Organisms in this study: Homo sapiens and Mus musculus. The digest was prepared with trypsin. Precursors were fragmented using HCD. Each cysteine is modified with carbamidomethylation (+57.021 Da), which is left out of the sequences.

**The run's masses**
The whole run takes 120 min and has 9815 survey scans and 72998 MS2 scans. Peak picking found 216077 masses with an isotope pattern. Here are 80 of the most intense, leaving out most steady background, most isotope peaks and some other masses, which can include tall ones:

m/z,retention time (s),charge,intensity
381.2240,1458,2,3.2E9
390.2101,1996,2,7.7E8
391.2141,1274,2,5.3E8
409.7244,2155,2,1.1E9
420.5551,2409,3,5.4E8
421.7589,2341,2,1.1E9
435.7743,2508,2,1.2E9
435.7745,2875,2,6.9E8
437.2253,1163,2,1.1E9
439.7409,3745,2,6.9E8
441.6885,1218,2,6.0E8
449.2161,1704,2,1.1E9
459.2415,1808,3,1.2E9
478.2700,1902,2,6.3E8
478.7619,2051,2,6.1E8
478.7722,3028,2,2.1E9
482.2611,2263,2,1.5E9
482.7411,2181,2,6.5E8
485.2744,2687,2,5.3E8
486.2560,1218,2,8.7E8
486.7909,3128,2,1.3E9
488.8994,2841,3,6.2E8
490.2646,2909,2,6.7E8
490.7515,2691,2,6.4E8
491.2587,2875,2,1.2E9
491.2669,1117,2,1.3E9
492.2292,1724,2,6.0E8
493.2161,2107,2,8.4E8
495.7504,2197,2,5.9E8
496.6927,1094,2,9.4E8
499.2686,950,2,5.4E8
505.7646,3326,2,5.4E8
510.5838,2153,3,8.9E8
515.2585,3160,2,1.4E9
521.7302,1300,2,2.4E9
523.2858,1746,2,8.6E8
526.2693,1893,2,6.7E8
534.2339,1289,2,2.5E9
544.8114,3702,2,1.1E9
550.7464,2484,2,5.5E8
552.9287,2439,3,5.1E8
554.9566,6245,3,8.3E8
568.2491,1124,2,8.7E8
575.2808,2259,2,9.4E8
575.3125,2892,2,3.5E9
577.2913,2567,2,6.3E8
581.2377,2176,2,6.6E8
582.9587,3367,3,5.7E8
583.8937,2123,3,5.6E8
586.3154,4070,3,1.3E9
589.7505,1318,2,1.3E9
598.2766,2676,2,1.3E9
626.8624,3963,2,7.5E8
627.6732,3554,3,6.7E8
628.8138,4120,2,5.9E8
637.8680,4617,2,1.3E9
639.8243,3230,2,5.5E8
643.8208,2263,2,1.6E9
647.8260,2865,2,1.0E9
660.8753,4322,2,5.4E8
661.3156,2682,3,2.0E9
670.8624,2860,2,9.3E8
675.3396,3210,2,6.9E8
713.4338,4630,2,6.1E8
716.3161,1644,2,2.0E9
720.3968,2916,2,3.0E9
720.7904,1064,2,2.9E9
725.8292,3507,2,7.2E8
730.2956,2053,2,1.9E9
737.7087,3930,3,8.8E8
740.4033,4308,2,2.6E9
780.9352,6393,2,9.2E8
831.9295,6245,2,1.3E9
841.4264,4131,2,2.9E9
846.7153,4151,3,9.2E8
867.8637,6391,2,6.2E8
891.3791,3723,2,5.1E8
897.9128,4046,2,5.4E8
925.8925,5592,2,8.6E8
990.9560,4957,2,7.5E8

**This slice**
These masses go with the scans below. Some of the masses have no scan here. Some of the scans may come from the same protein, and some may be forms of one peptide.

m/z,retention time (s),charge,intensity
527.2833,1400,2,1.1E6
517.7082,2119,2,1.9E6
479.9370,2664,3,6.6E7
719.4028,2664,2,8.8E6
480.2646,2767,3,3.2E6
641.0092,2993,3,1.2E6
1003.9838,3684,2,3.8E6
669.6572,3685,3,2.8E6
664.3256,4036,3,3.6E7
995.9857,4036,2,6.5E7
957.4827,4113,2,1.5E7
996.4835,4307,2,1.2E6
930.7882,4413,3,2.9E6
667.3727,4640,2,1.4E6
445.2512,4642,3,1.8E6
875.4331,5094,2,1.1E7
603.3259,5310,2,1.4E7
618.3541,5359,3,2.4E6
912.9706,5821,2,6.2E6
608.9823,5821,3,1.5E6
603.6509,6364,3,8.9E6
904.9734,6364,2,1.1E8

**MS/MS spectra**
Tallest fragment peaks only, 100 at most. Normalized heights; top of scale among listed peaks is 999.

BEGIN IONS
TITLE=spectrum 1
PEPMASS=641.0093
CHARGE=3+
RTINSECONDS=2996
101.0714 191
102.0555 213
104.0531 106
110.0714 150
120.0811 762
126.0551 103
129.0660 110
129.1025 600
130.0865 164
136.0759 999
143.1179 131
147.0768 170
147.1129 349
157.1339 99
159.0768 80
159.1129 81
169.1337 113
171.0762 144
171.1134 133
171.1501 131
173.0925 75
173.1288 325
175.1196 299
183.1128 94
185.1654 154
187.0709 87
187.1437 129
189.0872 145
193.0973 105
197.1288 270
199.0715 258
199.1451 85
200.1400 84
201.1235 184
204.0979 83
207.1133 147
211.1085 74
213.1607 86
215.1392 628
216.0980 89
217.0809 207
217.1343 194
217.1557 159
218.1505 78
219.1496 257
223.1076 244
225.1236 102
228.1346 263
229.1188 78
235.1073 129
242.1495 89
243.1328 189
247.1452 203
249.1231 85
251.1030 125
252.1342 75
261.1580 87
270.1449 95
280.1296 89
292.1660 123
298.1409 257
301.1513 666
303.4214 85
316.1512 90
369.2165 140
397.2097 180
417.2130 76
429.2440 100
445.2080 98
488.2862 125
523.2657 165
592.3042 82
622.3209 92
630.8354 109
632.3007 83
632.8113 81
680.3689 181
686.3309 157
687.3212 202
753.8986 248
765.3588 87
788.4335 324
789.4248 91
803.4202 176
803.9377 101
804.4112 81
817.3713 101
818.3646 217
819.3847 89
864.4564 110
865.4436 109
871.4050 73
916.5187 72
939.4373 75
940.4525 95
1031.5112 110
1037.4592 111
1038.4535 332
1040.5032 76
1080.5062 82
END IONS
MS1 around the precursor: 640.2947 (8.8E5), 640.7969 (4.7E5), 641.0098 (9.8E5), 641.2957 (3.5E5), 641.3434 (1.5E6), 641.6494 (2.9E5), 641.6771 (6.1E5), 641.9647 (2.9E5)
Explained peaks:
y1 +Q 147.0768
y2 +G 204.0979
y3 +P 301.1513
y4 +K 429.2440
y5 +Y 592.3042
y7 +PV 788.4335
y8 +K 916.5187
y11^2+ +QTD 630.8354
y12^2+ +V 680.3689
y13^2+ +F 753.8986
y14^2+ +V 803.4202
b2 +ES 217.0809
b3 +V 316.1512
b7 789.4248
y1-H2O 129.0660
y2-NH3 187.0709
y11-NH3^2+ 622.3209
b2-H2O 199.0715
b3-H2O 298.1409
b4-H2O 397.2097
a1 102.0555
a2 189.0872
int KPVY 488.2862
Q immonium 101.0714
F immonium 120.0811
Y immonium 136.0759
Hits:
1) ESVVFVQTDKPVYKPGQ (prob. 99%)
Protein: Murinoglobulin-1 (Mug1, P28665, Mus musculus) (or a close relative)

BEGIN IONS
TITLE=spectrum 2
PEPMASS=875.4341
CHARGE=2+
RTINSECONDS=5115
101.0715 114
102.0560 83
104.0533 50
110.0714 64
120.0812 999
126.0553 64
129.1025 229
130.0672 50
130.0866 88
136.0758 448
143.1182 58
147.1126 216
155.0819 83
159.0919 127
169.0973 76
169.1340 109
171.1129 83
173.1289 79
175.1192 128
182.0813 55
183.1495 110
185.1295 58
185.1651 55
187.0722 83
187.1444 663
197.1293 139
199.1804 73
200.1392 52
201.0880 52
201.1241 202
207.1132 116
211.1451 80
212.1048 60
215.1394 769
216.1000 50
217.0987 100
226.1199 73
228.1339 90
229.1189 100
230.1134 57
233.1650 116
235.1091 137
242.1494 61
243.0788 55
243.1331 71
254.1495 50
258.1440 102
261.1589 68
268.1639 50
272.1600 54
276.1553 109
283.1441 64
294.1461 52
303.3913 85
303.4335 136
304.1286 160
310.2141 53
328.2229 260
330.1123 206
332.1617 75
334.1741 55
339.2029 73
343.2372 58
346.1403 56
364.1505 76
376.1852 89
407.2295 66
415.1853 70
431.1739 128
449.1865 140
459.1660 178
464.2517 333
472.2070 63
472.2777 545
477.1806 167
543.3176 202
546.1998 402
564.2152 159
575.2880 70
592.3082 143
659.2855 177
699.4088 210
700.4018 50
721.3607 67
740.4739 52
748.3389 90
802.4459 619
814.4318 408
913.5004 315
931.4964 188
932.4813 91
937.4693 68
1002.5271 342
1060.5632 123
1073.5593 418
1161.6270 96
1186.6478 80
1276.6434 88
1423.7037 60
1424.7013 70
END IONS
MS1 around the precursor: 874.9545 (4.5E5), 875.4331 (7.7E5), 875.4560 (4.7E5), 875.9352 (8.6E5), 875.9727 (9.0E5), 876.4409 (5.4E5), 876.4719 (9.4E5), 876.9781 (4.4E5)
Explained peaks:
y1 +K 147.1126
y3 +PY 407.2295
y4 +G 464.2517
y5 +Q 592.3082
y7 +PI 802.4459
y8 +E 931.4964
y9 +A 1002.5271
y10 +A 1073.5593
y11 +L 1186.6478
b2 +(pyro)-QM 243.0788
b3 +S 330.1123
b4 +F 477.1806
b5 +S 564.2152
b7 +LA 748.3389
y1-H2O 129.1025
y1-NH3 130.0866
y5-NH3 575.2880
b4-H2O 459.1660
b5-H2O 546.1998
b6-H2O 659.2855
a4 449.1865
int SLA-H2O 254.1495
int SLA 272.1600
int PIQ 339.2029
Q immonium 101.0715
E immonium 102.0560
M immonium 104.0533
F immonium 120.0812
Y immonium 136.0758
Hits:
1) (pyro)-QMSFSLAAEPIQGPYK (prob. 99%)
Protein: Murinoglobulin-1 (Mug1, P28665, Mus musculus) (or a close relative)

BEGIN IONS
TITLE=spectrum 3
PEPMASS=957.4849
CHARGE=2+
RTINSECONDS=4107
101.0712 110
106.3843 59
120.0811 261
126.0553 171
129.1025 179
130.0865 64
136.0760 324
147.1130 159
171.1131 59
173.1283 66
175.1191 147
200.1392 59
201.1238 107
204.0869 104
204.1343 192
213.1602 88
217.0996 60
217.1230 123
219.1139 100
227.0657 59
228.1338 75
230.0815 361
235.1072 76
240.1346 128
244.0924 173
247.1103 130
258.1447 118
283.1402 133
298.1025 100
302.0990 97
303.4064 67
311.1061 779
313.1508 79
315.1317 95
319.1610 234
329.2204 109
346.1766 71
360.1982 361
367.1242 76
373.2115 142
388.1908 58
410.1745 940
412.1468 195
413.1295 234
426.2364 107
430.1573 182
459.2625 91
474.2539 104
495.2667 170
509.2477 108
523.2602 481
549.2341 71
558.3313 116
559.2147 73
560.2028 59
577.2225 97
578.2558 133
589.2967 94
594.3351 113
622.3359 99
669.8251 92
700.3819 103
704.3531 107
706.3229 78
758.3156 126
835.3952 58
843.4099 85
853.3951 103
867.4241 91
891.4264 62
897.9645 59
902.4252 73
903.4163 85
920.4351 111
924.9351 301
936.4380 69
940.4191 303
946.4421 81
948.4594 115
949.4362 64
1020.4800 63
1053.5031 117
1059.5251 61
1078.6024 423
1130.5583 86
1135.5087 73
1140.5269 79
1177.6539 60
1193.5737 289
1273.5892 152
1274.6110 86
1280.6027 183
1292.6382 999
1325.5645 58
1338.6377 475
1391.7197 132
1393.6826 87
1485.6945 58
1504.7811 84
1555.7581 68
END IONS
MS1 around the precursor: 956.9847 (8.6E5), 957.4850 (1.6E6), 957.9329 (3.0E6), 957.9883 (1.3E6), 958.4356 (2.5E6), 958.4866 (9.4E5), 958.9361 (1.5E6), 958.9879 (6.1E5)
Explained peaks:
y1 +K 147.1130
y3 +PE 373.2115
y4 +T 474.2539
y6 +TE 704.3531
y7 +Y 867.4241
y11 1292.6382
y12 +V 1391.7197
y13 +L 1504.7811
b2 +YM(ox) 311.1061
b3 +V 410.1745
b4 +L 523.2602
b5 +V 622.3359
y1-H2O 129.1025
y1-NH3 130.0865
y2-H2O 258.1447
y10-H2O^2+ 589.2967
y11-H2O 1274.6110
b2-CH4SO 247.1103
b3-CH4SO 346.1766
b4-CH4SO 459.2625
b5-CH4SO 558.3313
b10-NH3 1193.5737
a4 495.2667
a5 594.3351
prec-H2O^2+ 948.4594
int PSQ 313.1508
int M(ox)VL 360.1982
int PSQL 426.2364
Q immonium 101.0712
Y immonium 136.0760
Hits:
1) YM(ox)VLVPSQLYTETPEK (prob. 99%)
Protein: Murinoglobulin-1 (Mug1, P28665, Mus musculus) (or a close relative)

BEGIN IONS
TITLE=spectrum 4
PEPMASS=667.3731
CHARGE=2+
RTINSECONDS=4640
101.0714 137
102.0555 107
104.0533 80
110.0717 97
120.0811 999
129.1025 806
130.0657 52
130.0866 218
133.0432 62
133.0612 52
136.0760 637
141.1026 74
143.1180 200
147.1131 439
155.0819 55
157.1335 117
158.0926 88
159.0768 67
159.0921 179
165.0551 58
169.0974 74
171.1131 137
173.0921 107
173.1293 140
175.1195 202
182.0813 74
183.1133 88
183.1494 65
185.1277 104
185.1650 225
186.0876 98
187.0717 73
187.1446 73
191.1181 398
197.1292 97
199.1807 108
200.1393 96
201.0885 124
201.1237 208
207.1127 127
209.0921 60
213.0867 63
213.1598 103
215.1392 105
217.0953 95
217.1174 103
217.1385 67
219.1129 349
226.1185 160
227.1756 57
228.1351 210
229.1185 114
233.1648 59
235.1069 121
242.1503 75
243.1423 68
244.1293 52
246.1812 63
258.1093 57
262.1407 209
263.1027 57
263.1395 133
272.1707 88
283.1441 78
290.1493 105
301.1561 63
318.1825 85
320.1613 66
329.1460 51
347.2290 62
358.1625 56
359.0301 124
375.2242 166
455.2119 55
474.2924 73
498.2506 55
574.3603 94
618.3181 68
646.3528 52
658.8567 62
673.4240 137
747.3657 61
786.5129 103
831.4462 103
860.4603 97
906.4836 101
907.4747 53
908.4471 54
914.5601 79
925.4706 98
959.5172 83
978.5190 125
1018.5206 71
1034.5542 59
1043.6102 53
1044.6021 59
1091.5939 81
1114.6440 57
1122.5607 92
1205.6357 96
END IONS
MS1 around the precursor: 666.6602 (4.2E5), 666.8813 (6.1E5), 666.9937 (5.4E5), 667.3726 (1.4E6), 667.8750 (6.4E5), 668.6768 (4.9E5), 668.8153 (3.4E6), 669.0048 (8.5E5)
Explained peaks:
y1 +K 147.1131
y2 +D 262.1407
y3 +L 375.2242
y4 +V 474.2924
y7 +DEL 831.4462
y8 +F 978.5190
y9 +L 1091.5939
y10 +N 1205.6357
b2 +KN 243.1423
b5 +LFD 618.3181
b6 +E 747.3657
b7 +L 860.4603
b8 +V 959.5172
y1-H2O 129.1025
y1-NH3 130.0866
y2-H2O 244.1293
b2-NH3 226.1185
b5-NH3^2+ 301.1561
prec-NH3^2+ 658.8567
int DEL 358.1625
E immonium 102.0555
F immonium 120.0811
Hits:
1) KNLFDELVLDK (prob. 99%)
Protein: Murinoglobulin-1 (Mug1, P28665, Mus musculus)

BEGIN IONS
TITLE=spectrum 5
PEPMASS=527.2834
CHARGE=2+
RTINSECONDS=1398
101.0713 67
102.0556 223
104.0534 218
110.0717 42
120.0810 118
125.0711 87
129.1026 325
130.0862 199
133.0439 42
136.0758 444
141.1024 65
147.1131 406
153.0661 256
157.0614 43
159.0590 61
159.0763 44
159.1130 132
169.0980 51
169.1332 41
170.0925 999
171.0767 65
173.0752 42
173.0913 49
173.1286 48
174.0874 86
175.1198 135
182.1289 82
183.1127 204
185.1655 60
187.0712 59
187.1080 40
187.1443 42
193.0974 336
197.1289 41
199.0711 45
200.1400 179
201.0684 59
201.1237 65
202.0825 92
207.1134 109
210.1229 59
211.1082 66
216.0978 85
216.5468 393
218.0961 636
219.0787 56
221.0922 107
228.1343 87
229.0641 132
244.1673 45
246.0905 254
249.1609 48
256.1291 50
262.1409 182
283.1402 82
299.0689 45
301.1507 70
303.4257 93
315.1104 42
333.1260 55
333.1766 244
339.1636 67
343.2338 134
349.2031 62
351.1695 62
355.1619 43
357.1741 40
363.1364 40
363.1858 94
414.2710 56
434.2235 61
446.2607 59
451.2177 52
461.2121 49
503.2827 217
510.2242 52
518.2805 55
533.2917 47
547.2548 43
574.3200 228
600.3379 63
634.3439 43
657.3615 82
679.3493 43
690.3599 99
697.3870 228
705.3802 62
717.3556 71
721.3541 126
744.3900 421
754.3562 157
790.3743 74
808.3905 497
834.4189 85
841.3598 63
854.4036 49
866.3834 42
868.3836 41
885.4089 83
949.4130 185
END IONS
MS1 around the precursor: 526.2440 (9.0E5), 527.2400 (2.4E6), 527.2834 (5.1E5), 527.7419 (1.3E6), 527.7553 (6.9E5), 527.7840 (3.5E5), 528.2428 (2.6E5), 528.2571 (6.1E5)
Explained peaks:
y1 +K 147.1131
y3 +PV 343.2338
y4 +A 414.2710
y6 +GE 600.3379
y7 +P 697.3870
y7^2+ 349.2031
b2 +QV 228.1343
b3 +E 357.1741
b8 808.3905
y1-H2O 129.1026
y1-NH3 130.0862
b2-H2O 210.1229
b2-NH3 211.1082
b3-H2O 339.1636
b8-H2O 790.3743
a1 101.0713
a2 200.1400
prec-H2O^2+ 518.2805
E immonium 102.0556
Hits:
1) QVEPGEAPVK (prob. 99%)
Protein: Murinoglobulin-1 (Mug1, P28665, Mus musculus) (or a close relative)

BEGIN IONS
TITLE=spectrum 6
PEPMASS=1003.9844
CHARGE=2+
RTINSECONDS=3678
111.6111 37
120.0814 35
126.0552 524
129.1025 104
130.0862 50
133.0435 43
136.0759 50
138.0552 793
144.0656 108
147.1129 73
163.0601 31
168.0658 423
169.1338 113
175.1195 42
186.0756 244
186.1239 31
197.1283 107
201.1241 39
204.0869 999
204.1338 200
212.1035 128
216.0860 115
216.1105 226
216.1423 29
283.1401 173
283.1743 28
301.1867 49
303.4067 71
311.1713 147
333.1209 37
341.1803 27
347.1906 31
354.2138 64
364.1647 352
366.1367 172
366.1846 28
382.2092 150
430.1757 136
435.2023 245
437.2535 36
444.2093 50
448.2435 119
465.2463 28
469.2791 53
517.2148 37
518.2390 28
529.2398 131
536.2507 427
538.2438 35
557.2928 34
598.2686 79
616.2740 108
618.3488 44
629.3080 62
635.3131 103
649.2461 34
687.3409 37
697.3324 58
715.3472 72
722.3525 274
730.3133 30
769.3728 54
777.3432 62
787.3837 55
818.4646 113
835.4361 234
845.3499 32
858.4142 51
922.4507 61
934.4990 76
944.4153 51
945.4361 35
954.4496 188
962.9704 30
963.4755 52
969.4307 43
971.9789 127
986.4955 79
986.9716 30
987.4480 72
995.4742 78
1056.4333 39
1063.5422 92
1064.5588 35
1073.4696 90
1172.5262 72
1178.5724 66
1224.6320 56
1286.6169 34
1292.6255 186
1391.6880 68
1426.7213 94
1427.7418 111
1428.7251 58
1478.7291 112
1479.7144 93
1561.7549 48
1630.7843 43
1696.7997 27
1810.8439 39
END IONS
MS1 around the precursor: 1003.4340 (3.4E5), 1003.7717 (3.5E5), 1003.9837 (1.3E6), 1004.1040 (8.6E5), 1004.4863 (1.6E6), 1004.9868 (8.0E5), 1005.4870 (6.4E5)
Explained peaks:
y1 +K 147.1129
y2 +G 204.1338
y3 +C 364.1647
y4 +A 435.2023
y5 +T 536.2507
y6 +V 635.3131
y7 +S 722.3525
y8 +L 835.4361
y9 +V 934.4990
y10 +E 1063.5422
y11 +D 1178.5724
y12 +N 1292.6255
y13 +V 1391.6880
y14 +S 1478.7291
y16 +AM(ox) 1696.7997
y17 +N 1810.8439
y18^2+ +P 954.4496
b2 +VP 197.1283
b3 +N 311.1713
b4 +A 382.2092
b5 +M(ox) 529.2398
b6 +S 616.2740
b7 +V 715.3472
b9 +ND 944.4153
b10 +E 1073.4696
b11 +V 1172.5262
y1-H2O 129.1025
y1-NH3 130.0862
y2-H2O 186.1239
y5-H2O 518.2390
y13-H2O^2+ 687.3409
y15-CH4SO 1561.7549
y18-CH4SO^2+ 922.4507
y18-H2O^2+ 945.4361
b5-CH4SO 465.2463
b6-H2O 598.2686
b7-H2O 697.3324
b10-NH3 1056.4333
a2 169.1338
a3 283.1743
a4 354.2138
prec-CH4SO^2+ 971.9789
prec-NH3^2+ 995.4742
int PNA 283.1401
int NAM(ox) 333.1209
int PNAM(ox) 430.1757
C(cam) immonium 133.0435
Hits:
1) VPNAM(ox)SVNDEVLSVTACGK (prob. 99%)
Protein: Murinoglobulin-1 (Mug1, P28665, Mus musculus)

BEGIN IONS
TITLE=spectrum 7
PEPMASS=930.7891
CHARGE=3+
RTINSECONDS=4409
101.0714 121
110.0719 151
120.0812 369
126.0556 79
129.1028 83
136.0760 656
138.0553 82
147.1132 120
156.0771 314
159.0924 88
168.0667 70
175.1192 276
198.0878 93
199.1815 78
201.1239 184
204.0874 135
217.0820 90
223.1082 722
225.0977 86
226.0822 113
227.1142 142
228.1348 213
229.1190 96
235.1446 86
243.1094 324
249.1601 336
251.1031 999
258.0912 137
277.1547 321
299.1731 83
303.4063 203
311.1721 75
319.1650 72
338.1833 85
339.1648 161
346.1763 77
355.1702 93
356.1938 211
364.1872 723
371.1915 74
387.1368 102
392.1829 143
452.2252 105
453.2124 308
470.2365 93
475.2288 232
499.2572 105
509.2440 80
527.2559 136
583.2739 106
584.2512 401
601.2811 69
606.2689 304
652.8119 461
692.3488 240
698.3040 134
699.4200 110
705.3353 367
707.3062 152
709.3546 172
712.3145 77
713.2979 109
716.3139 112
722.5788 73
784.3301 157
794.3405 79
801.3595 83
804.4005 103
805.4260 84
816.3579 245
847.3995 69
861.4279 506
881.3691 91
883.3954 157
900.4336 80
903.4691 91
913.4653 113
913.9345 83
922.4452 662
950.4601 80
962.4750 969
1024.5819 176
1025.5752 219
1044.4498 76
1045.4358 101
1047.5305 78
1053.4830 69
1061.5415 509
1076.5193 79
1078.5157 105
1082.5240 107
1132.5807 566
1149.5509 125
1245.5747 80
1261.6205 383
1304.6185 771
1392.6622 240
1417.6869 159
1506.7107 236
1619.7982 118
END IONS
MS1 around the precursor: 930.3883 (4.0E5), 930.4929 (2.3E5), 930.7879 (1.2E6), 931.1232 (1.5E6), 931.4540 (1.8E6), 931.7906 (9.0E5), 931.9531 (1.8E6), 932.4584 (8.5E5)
Explained peaks:
y1 +H 156.0771
y2 +A 227.1142
y3 +Q 355.1702
y6 +HTV 692.3488
y7 +I 805.4260
y9 +NQ 1047.5305
y11 +PC 1304.6185
y11^2+ 652.8119
y12^2+ +L 709.3546
b2 +SY 251.1031
b3 +I 364.1872
b4 +Y 527.2559
y22-H2O^2+ 1261.6205
b3-H2O 346.1763
b4-H2O 509.2440
a2 223.1082
a4 499.2572
int VQA 299.1731
int HTV 338.1833
int NQI 356.1938
int YLD 392.1829
Q immonium 101.0714
H immonium 110.0719
Y immonium 136.0760
Hits:
1) SYIYLDTETSSILPCNQIHTVQAH (prob. 99%)
Protein: Murinoglobulin-1 (Mug1, P28665, Mus musculus)

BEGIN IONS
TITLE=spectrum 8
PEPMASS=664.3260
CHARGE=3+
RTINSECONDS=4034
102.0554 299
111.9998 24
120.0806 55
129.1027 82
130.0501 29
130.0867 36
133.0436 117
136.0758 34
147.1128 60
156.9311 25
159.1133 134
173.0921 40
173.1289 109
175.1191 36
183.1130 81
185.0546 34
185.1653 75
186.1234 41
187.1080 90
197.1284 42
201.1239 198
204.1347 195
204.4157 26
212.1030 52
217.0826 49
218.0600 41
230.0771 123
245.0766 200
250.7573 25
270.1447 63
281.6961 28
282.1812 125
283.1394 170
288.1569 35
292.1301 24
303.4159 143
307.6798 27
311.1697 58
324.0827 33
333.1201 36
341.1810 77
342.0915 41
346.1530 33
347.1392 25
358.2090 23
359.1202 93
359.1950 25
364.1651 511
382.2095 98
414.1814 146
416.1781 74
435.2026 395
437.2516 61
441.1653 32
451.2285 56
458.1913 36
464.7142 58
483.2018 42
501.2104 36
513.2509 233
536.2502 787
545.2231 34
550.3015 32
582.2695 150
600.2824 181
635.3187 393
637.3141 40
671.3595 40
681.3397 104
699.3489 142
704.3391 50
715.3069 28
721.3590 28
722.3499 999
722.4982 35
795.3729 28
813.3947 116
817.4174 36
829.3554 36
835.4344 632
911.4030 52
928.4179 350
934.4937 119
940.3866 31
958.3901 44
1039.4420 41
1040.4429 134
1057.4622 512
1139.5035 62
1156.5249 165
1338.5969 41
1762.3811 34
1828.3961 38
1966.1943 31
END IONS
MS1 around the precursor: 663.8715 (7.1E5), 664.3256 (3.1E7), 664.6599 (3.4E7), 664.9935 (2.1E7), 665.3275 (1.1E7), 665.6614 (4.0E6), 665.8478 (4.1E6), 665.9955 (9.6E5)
Relative to scan 6, this peptide measures about 16.00 Da lighter. Recurring here: that scan's y1, y2, y3, y4, y5, y6, y7 and y8. Shifted by that mass: that scan's b5 to 513.2509, b6 to 600.2824, b7 to 699.3489, b9 to 928.4179, b10 to 1057.4622.
Explained peaks:
y1 +K 147.1128
y2 +G 204.1347
y3 +C 364.1651
y4 +A 435.2026
y5 +T 536.2502
y6 +V 635.3187
y7 +S 722.3499
y8 +L 835.4344
b2 +VP 197.1284
b3 +N 311.1697
b4 +A 382.2095
b5 +M 513.2509
b6 +S 600.2824
b7 +V 699.3489
b8 +N 813.3947
b9 +D 928.4179
b10 +E 1057.4622
b11 +V 1156.5249
y1-H2O 129.1027
y1-NH3 130.0867
y2-H2O 186.1234
y2-NH3 187.1080
y3-H2O 346.1530
y3-NH3 347.1392
y7-H2O 704.3391
y8-H2O 817.4174
b6-H2O 582.2695
b7-H2O 681.3397
b10-H2O 1039.4420
b10-NH3 1040.4429
b11-NH3 1139.5035
a7 671.3595
int TA 173.0921
int LS-CO 173.1289
int LS-H2O 183.1130
int LS 201.1239
int PN 212.1030
int DE-CO 217.0826
int CG 218.0600
int ND 230.0771
int DE 245.0766
int SVT-H2O 270.1447
int PNA 283.1394
int SVT 288.1569
int TAC 333.1201
int NDE 359.1202
int SVTA 359.1950
int PNAM 414.1814
int SVND 416.1781
int VNDE 458.1913
int PNAMS 501.2104
E immonium 102.0554
C(cam) immonium 133.0436
Hits:
1) VPNAMSVNDEVLSVTACGK (prob. 95%)
Protein: Murinoglobulin-1 (Mug1, P28665, Mus musculus)

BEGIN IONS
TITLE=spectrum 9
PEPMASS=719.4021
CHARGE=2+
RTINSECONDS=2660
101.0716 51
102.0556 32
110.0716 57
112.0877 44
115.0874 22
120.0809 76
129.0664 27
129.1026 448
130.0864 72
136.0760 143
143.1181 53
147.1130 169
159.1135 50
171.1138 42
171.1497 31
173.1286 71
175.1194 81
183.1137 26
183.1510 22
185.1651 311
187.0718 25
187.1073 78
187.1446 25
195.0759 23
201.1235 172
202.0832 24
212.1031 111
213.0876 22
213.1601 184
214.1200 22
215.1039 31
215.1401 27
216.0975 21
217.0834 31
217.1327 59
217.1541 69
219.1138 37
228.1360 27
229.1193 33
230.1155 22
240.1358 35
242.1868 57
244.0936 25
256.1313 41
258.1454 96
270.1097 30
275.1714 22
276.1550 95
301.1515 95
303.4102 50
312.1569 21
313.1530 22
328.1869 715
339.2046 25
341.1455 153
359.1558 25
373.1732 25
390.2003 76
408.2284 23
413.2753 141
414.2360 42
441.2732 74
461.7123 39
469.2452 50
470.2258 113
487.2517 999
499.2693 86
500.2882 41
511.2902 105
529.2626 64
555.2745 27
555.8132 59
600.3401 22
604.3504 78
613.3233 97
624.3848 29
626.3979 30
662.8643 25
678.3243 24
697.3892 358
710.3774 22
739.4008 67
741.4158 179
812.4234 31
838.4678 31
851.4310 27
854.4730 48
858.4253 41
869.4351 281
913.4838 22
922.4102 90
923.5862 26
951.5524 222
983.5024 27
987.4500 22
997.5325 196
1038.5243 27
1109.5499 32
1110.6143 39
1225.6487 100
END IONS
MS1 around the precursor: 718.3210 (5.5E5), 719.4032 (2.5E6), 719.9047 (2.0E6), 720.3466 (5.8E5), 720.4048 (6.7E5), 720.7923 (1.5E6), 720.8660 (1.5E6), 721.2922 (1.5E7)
Explained peaks:
y1 +K 147.1130
y2 +E 276.1550
y3 +N 390.2003
y4 +P 487.2517
y5 +I 600.3401
y6 +P 697.3892
y7 +D 812.4234
y8 +G 869.4351
y9 +K 997.5325
y9^2+ 499.2693
y10 +I 1110.6143
y10^2+ 555.8132
y11 +D 1225.6487
y11^2+ 613.3233
y12^2+ +V 662.8643
b2 +LV 213.1601
b3 +D 328.1869
b4 +I 441.2732
b7 +KGD 741.4158
b8 +P 838.4678
b9 +I 951.5524
y1-H2O 129.1026
y1-NH3 130.0864
y2-H2O 258.1454
y3-NH3 373.1732
y4-H2O 469.2452
y4-NH3 470.2258
y8-H2O 851.4310
a2 185.1651
a4 413.2753
int VD-CO 187.1073
int DI-CO 201.1235
int PN 212.1031
int DP 213.0876
int VD 215.1039
int NE-CO 216.0975
int DI 229.1193
int IK 242.1868
int NE 244.0936
int GDP 270.1097
int KGD 301.1515
int PNE 341.1455
int DIKG 414.2360
E immonium 102.0556
Hits:
1) LVDIKGDPIPNEK (prob. 99%)
Protein: Murinoglobulin-1 (Mug1, P28665, Mus musculus)

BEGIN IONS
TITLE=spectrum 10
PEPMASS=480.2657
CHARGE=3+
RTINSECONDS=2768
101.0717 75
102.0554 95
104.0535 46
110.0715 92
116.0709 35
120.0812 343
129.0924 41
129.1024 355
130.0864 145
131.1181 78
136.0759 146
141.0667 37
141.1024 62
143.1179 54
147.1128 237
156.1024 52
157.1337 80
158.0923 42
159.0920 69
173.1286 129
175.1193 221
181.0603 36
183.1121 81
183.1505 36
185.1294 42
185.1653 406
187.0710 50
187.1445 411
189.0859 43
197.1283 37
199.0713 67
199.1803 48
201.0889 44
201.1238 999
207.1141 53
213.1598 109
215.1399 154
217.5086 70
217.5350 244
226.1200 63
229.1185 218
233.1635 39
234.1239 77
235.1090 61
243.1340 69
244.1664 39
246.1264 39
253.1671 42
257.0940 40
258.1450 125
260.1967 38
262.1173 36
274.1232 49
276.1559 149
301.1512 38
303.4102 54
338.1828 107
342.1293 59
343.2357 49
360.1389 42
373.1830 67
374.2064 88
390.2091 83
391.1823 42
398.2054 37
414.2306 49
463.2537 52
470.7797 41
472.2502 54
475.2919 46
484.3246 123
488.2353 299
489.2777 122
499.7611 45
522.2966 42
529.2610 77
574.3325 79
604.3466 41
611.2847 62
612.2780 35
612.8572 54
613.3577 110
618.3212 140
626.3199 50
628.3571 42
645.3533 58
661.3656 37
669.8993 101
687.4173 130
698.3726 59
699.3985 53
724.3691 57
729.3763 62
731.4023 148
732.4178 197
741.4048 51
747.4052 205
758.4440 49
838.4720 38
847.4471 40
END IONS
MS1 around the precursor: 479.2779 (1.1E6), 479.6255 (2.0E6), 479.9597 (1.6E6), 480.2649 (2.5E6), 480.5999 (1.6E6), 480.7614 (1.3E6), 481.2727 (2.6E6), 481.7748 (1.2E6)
Compared with scan 9, the neutral mass is about 0.99 Da heavier. The peaks in common include that scan's b2, b8, y1 and y2. Shifted by that mass, divided by the ion's charge: scan 9's y3 to 391.1823, y4 to 488.2353, y6 to 698.3726, y9^2+ to 499.7611.
Explained peaks:
y1 +K 147.1128
y2 +E 276.1559
y3 +N(deam) 391.1823
y4 +P 488.2353
y6 +PI 698.3726
y9^2+ +KGD 499.7611
b2 +LV 213.1598
b8 838.4720
y1-H2O 129.1024
y1-NH3 130.0864
y2-H2O 258.1450
a2 185.1653
E immonium 102.0554
Hits:
1) LVDIKGDPIPN(deam)EK (prob. 99%)
Protein: Murinoglobulin-1 (Mug1, P28665, Mus musculus)

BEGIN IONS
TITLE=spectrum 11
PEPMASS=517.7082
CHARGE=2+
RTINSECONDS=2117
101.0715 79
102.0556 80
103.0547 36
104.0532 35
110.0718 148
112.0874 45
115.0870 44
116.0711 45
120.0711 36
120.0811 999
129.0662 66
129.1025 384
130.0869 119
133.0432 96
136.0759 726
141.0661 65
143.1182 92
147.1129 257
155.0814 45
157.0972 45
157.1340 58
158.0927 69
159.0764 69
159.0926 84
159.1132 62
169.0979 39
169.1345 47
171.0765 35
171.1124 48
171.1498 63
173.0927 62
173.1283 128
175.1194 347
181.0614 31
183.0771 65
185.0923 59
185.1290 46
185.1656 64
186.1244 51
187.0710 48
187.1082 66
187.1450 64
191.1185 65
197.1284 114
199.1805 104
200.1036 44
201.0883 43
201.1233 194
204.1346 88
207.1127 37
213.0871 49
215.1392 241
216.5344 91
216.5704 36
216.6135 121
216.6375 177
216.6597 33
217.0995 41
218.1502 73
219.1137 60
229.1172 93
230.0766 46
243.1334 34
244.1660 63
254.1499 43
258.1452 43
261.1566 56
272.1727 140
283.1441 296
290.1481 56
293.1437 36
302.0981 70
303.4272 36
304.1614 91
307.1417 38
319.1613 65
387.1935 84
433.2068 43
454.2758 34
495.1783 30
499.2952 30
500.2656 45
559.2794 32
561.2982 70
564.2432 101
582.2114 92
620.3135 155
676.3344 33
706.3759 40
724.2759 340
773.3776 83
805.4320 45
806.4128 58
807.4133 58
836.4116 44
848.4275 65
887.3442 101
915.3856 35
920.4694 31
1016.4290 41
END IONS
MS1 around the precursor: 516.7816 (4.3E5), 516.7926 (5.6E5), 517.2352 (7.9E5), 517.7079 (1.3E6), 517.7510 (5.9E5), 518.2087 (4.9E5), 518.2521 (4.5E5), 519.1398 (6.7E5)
Explained peaks:
y1 +R 175.1194
y2 +E 304.1614
y3 +E 433.2068
y4 +M 564.2432
y5 +C 724.2759
y6 +Y 887.3442
y1-NH3 158.0927
a2 283.1441
E immonium 102.0556
M immonium 104.0532
R-NH3 immonium 112.0874
F immonium 120.0811
C(cam) immonium 133.0432
Y immonium 136.0759
Hits:
1) FYCMEER (prob. 95%)
Protein: Murinoglobulin-1 (Mug1, P28665, Mus musculus) (or a close relative)

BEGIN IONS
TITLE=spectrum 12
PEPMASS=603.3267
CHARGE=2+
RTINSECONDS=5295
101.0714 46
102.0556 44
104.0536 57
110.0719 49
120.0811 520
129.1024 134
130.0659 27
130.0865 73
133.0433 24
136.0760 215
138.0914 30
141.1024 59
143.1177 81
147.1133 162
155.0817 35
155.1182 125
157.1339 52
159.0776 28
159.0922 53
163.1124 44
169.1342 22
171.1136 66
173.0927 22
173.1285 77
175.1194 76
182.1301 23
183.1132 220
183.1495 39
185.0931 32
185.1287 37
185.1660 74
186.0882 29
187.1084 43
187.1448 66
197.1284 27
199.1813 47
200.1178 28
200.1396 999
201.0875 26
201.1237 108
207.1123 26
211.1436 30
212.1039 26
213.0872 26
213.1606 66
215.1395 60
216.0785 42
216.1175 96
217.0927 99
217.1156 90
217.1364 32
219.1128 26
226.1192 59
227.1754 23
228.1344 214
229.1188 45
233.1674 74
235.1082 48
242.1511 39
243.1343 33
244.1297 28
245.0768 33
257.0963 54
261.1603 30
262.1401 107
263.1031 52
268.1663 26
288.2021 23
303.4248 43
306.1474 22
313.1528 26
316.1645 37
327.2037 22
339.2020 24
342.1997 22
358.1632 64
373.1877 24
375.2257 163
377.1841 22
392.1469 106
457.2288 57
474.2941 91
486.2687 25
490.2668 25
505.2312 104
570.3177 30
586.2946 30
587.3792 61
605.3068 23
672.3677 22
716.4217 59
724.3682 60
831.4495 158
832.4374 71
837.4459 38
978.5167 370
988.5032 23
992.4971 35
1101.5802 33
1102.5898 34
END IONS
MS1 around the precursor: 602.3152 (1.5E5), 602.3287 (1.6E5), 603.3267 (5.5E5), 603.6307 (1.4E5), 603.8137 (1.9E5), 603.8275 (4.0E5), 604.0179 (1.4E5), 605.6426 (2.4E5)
Against scan 4, the neutral mass is about 128.09 Da lighter. Recurring here: that scan's y1, y2, y3, y4, y7 and y8.
Explained peaks:
y1 +K 147.1133
y2 +D 262.1401
y3 +L 375.2257
y4 +V 474.2941
y5 +L 587.3792
y6 +E 716.4217
y7 +D 831.4495
y8 +F 978.5167
b2 +NL 228.1344
y1-H2O 129.1024
y1-NH3 130.0865
y2-H2O 244.1297
a2 200.1396
int LV-CO 185.1660
int LD-CO 201.1237
int LV 213.1606
int EL-CO 215.1395
int LD 229.1188
int LF-CO 233.1674
int FD-CO 235.1082
int EL 243.1343
int DE 245.0768
int LF 261.1603
int FD 263.1031
int DEL 358.1632
int FDE 392.1469
int DELV 457.2288
int LFDE 505.2312
E immonium 102.0556
F immonium 120.0811
Hits:
1) NLFDELVLDK (prob. 99%)
Protein: Murinoglobulin-1 (Mug1, P28665, Mus musculus)

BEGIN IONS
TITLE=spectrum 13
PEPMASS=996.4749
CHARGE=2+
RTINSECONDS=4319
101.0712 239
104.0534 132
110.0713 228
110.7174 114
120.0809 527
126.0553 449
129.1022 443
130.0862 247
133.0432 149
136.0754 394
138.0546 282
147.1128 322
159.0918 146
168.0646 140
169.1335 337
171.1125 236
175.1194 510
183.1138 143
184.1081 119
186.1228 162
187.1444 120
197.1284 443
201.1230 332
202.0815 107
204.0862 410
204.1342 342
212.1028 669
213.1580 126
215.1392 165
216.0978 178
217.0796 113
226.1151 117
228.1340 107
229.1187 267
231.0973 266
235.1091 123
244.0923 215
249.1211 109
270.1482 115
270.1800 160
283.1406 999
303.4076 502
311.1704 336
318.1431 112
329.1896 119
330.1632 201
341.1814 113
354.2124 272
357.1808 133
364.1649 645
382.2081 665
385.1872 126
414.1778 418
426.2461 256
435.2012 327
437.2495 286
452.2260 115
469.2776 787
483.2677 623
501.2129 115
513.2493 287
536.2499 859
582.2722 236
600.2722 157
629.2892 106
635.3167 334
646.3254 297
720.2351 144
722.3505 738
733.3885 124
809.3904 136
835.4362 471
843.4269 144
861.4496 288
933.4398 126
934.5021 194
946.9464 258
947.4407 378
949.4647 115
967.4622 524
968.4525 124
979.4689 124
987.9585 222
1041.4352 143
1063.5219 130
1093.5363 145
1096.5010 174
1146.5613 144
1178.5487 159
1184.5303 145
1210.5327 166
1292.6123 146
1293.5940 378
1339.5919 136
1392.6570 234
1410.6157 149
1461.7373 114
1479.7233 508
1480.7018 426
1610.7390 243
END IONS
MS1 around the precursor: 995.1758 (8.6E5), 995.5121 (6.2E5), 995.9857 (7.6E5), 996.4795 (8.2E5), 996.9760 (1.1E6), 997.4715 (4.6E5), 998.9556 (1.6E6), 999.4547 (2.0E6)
Relative to scan 8, this peptide measures about 0.98 Da heavier. Shared peaks include scan 8's y1, y2, y3, y4, y5, y6, y7 and y8.
Explained peaks:
y1 +K 147.1128
y2 +G 204.1342
y3 +C 364.1649
y4 +A 435.2012
y5 +T 536.2499
y6 +V 635.3167
y7 +S 722.3505
y8 +L 835.4362
y9 +V 934.5021
y12 +N(deam)DE 1293.5940
y13 +V 1392.6570
y15 +MS 1610.7390
y18^2+ +PNA 946.9464
b2 +VP 197.1284
b3 +N 311.1704
b4 +A 382.2081
b5 +M 513.2493
y1-H2O 129.1022
y1-NH3 130.0862
y2-H2O 186.1228
b6-H2O 582.2722
a2 169.1335
a4 354.2124
prec-NH3^2+ 987.9585
int PNA 283.1406
int PNAM 414.1778
int PNAMS 501.2129
M immonium 104.0534
C(cam) immonium 133.0432
y18^2+ M+1 947.4407
Hits:
1) VPNAMSVN(deam)DEVLSVTACGK (prob. 95%)
Protein: Murinoglobulin-1 (Mug1, P28665, Mus musculus)

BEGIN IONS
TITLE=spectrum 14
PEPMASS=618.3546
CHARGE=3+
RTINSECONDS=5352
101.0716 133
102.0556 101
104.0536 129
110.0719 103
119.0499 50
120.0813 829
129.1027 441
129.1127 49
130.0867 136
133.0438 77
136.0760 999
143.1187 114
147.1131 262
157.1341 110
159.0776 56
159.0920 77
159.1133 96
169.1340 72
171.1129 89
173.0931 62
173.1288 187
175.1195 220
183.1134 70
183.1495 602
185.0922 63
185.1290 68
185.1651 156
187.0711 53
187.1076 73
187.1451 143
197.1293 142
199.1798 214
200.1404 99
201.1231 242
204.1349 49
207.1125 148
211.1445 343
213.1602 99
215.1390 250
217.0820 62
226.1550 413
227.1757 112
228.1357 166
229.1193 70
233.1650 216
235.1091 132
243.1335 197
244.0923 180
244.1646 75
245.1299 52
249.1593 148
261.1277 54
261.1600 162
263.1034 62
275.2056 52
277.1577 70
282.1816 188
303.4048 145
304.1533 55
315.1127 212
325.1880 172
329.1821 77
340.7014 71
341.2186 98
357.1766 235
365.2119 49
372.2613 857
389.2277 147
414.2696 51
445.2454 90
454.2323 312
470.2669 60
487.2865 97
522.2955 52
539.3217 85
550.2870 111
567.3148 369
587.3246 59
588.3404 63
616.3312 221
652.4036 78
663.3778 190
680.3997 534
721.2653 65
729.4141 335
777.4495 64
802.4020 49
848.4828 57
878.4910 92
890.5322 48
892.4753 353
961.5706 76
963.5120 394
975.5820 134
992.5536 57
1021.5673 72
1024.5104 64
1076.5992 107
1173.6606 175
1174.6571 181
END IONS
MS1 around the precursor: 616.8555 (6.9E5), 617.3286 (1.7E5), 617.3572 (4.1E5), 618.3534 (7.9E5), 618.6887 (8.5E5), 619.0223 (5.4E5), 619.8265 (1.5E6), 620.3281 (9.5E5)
Explained peaks:
y1 +K 147.1131
y2 +K 275.2056
y3 +P 372.2613
y4 +D 487.2865
y5 +E 616.3312
y6 +I 729.4141
y6^2+ 365.2119
y7 +Y 892.4753
y8 +A 963.5120
y9 +L 1076.5992
y10 +P 1173.6606
y10^2+ 587.3246
y15^2+ 878.4910
b2 +PL 211.1445
b3 +N 325.1880
b4 +E 454.2323
b5 +L 567.3148
b6 +L 680.3997
b7 +P 777.4495
b8 +L 890.5322
b9 +A 961.5706
y1-H2O 129.1027
y1-NH3 130.0867
y4-NH3 470.2669
b5-NH3 550.2870
b6-NH3 663.3778
a2 183.1495
a5 539.3217
a6 652.4036
int LA-CO 157.1341
int LA 185.1290
int LL-CO 199.1798
int LN-CO 200.1404
int AY-CO 207.1125
int EL-CO 215.1390
int PK 226.1550
int LL 227.1757
int LN 228.1357
int AY 235.1091
int EL 243.1335
int NE 244.0923
int PLA 282.1816
int LNE 357.1766
int PLAY 445.2454
E immonium 102.0556
Y immonium 136.0760
y10 M+1 1174.6571
Hits:
1) PLNELLPLAYIEDPKK (prob. 99%)
Protein: Murinoglobulin-1 (Mug1, P28665, Mus musculus) (or a close relative)

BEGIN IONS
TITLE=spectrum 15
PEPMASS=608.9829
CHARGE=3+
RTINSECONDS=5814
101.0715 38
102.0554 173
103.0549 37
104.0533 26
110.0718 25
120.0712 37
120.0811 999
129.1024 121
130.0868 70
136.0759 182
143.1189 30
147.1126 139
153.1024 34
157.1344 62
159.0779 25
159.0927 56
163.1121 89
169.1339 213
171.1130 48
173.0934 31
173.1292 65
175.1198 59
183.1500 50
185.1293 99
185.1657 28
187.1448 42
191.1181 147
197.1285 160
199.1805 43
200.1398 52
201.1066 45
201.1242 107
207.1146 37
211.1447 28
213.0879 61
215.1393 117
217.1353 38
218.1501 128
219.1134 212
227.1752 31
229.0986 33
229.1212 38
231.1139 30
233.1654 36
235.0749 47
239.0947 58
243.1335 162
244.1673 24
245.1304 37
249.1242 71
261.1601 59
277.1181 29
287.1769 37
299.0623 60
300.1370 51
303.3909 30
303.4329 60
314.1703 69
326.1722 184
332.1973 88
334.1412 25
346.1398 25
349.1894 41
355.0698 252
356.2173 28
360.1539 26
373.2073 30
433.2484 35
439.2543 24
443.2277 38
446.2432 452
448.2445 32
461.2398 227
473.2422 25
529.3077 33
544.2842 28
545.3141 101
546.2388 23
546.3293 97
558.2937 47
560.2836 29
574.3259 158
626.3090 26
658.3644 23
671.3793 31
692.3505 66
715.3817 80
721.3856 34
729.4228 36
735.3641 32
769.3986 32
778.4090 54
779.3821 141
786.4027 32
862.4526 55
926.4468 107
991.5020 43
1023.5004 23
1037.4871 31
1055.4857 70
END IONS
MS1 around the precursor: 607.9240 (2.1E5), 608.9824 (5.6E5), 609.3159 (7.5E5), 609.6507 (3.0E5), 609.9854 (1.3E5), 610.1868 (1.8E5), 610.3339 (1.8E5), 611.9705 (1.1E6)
Explained peaks:
y1 +K 147.1126
y2 +A 218.1501
y3 +M 349.1894
y4 +P 446.2432
y5 +V 545.3141
y6 +M(ox) 692.3505
y7 +S 779.3821
y8 +F 926.4468
y9 +E 1055.4857
y11^2+ +PV 626.3090
b2 +FA 219.1134
b3 +L 332.1973
b4 +E 461.2398
b5 +I 574.3259
b6 +P 671.3793
y1-H2O 129.1024
y1-NH3 130.0868
y2-H2O 200.1398
y2-NH3 201.1242
y7-CH4SO 715.3817
y8-CH4SO 862.4526
y9-H2O 1037.4871
b4-H2O 443.2277
a2 191.1181
a4 433.2484
a5 546.3293
int AL-CO 157.1344
int PV-CO 169.1339
int IP-CO 183.1500
int AL 185.1293
int PV 197.1285
int PM-CO 201.1066
int IP 211.1447
int LE-CO 215.1393
int PM 229.0986
int SM(ox) 235.0749
int LE 243.1335
int EF-CO 249.1242
int EF 277.1181
int PMA 300.1370
int ALE 314.1703
int PVE 326.1722
int SM(ox)V 334.1412
int LEI 356.2173
int EIPV 439.2543
int PVEF 473.2422
E immonium 102.0554
M immonium 104.0533
F immonium 120.0811
Hits:
1) FALEIPVEFSM(ox)VPMAK (prob. 99%)
Protein: Murinoglobulin-1 (Mug1, P28665, Mus musculus)

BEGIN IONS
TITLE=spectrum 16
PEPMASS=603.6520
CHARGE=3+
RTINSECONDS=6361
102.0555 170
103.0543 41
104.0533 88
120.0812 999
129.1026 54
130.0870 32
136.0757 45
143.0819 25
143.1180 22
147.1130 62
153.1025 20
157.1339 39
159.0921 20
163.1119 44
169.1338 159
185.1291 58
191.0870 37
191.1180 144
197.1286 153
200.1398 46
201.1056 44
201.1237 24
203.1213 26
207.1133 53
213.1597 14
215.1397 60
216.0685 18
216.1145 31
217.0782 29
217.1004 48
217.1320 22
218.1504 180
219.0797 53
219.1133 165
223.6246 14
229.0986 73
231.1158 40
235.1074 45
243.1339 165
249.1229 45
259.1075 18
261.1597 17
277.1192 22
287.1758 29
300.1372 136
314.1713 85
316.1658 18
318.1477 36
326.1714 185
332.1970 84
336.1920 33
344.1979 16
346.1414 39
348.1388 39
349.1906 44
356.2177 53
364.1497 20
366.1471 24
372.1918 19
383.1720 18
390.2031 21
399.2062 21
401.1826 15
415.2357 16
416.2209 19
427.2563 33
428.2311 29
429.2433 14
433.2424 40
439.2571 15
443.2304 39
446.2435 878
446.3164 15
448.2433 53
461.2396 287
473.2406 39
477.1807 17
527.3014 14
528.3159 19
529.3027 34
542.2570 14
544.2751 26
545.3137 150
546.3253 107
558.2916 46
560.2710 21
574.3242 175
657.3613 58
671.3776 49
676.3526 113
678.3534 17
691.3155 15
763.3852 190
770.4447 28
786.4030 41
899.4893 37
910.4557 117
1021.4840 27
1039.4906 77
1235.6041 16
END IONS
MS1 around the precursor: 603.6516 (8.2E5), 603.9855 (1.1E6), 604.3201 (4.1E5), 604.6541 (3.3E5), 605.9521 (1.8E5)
Relative to scan 15, this peptide measures about 15.99 Da lighter. The peaks in common include that scan's b4, b5, b6, y1, y2, y3, y4 and y5. Shifted by that mass: scan 15's y6 to 676.3526, y7 to 763.3852, y8 to 910.4557, y9 to 1039.4906.
Explained peaks:
y1 +K 147.1130
y2 +A 218.1504
y3 +M 349.1906
y4 +P 446.2435
y4^2+ 223.6246
y5 +V 545.3137
y6 +M 676.3526
y7 +S 763.3852
y8 +F 910.4557
y9 +E 1039.4906
b2 +FA 219.1133
b3 +L 332.1970
b4 +E 461.2396
b5 +I 574.3242
b6 +P 671.3776
b7 +V 770.4447
b8 +E 899.4893
y1-H2O 129.1026
y1-NH3 130.0870
y2-H2O 200.1398
y2-NH3 201.1237
y4-H2O 428.2311
y9-H2O 1021.4840
b4-H2O 443.2304
a2 191.1180
a4 433.2424
a5 546.3253
int AL-CO 157.1339
int PV-CO 169.1338
int AL 185.1291
int SM-CO 191.0870
int PV 197.1286
int PM-CO 201.1056
int MV-CO 203.1213
int FS-CO 207.1133
int LE-CO 215.1397
int SM 219.0797
int PM 229.0986
int MV 231.1158
int FS 235.1074
int LE 243.1339
int EF-CO 249.1229
int EF-H2O 259.1075
int EF 277.1192
int PMA 300.1372
int ALE 314.1713
int SMV 318.1477
int PVE 326.1714
int EFS-H2O 346.1414
int FSM-H2O 348.1388
int LEI 356.2177
int EFS 364.1497
int FSM 366.1471
int VPMA 399.2062
int ALEI 427.2563
int EIPV 439.2571
int PVEF 473.2406
int PVEFS 560.2710
int PVEFSM 691.3155
E immonium 102.0555
M immonium 104.0533
F immonium 120.0812
Hits:
1) FALEIPVEFSMVPMAK (prob. 99%)
Protein: Murinoglobulin-1 (Mug1, P28665, Mus musculus)

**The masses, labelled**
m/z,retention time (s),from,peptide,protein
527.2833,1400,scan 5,QVEPGEAPVK,Mug1 (or a close relative)
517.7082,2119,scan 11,FYCMEER,Mug1 (or a close relative)
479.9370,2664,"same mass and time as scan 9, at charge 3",LVDIKGDPIPNEK,Mug1
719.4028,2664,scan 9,LVDIKGDPIPNEK,Mug1
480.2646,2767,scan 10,LVDIKGDPIPN(deam)EK,Mug1
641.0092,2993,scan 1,ESVVFVQTDKPVYKPGQ,Mug1 (or a close relative)
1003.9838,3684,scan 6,VPNAM(ox)SVNDEVLSVTACGK,Mug1
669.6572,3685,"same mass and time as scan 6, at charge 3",VPNAM(ox)SVNDEVLSVTACGK,Mug1
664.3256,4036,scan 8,VPNAMSVNDEVLSVTACGK,Mug1
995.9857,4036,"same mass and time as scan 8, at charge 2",VPNAMSVNDEVLSVTACGK,Mug1
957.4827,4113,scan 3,YM(ox)VLVPSQLYTETPEK,Mug1 (or a close relative)
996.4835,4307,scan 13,VPNAMSVN(deam)DEVLSVTACGK,Mug1
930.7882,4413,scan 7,SYIYLDTETSSILPCNQIHTVQAH,Mug1
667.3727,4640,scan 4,KNLFDELVLDK,Mug1
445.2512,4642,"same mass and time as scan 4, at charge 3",KNLFDELVLDK,Mug1
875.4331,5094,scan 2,(pyro)-QMSFSLAAEPIQGPYK,Mug1 (or a close relative)
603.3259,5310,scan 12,NLFDELVLDK,Mug1
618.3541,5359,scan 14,PLNELLPLAYIEDPKK,Mug1 (or a close relative)
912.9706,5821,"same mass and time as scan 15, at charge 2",FALEIPVEFSM(ox)VPMAK,Mug1
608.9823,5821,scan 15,FALEIPVEFSM(ox)VPMAK,Mug1
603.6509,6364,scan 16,FALEIPVEFSMVPMAK,Mug1
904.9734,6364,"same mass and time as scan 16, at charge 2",FALEIPVEFSMVPMAK,Mug1

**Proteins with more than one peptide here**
- Scans 1, 2, 3, 4, 5, 6, 7, 8, 9, 10, 11, 12, 13, 14, 15 and 16: 12 peptides of Murinoglobulin-1 (Mug1, P28665, Mus musculus). These scans cover residues 31-46, 71-81, 126-142, 157-172, 189-204, 235-253, 361-373, 424-430, 447-470, 504-513 and 516-531 of its 1476 residues. 6 of the peptides could also come from a close relative.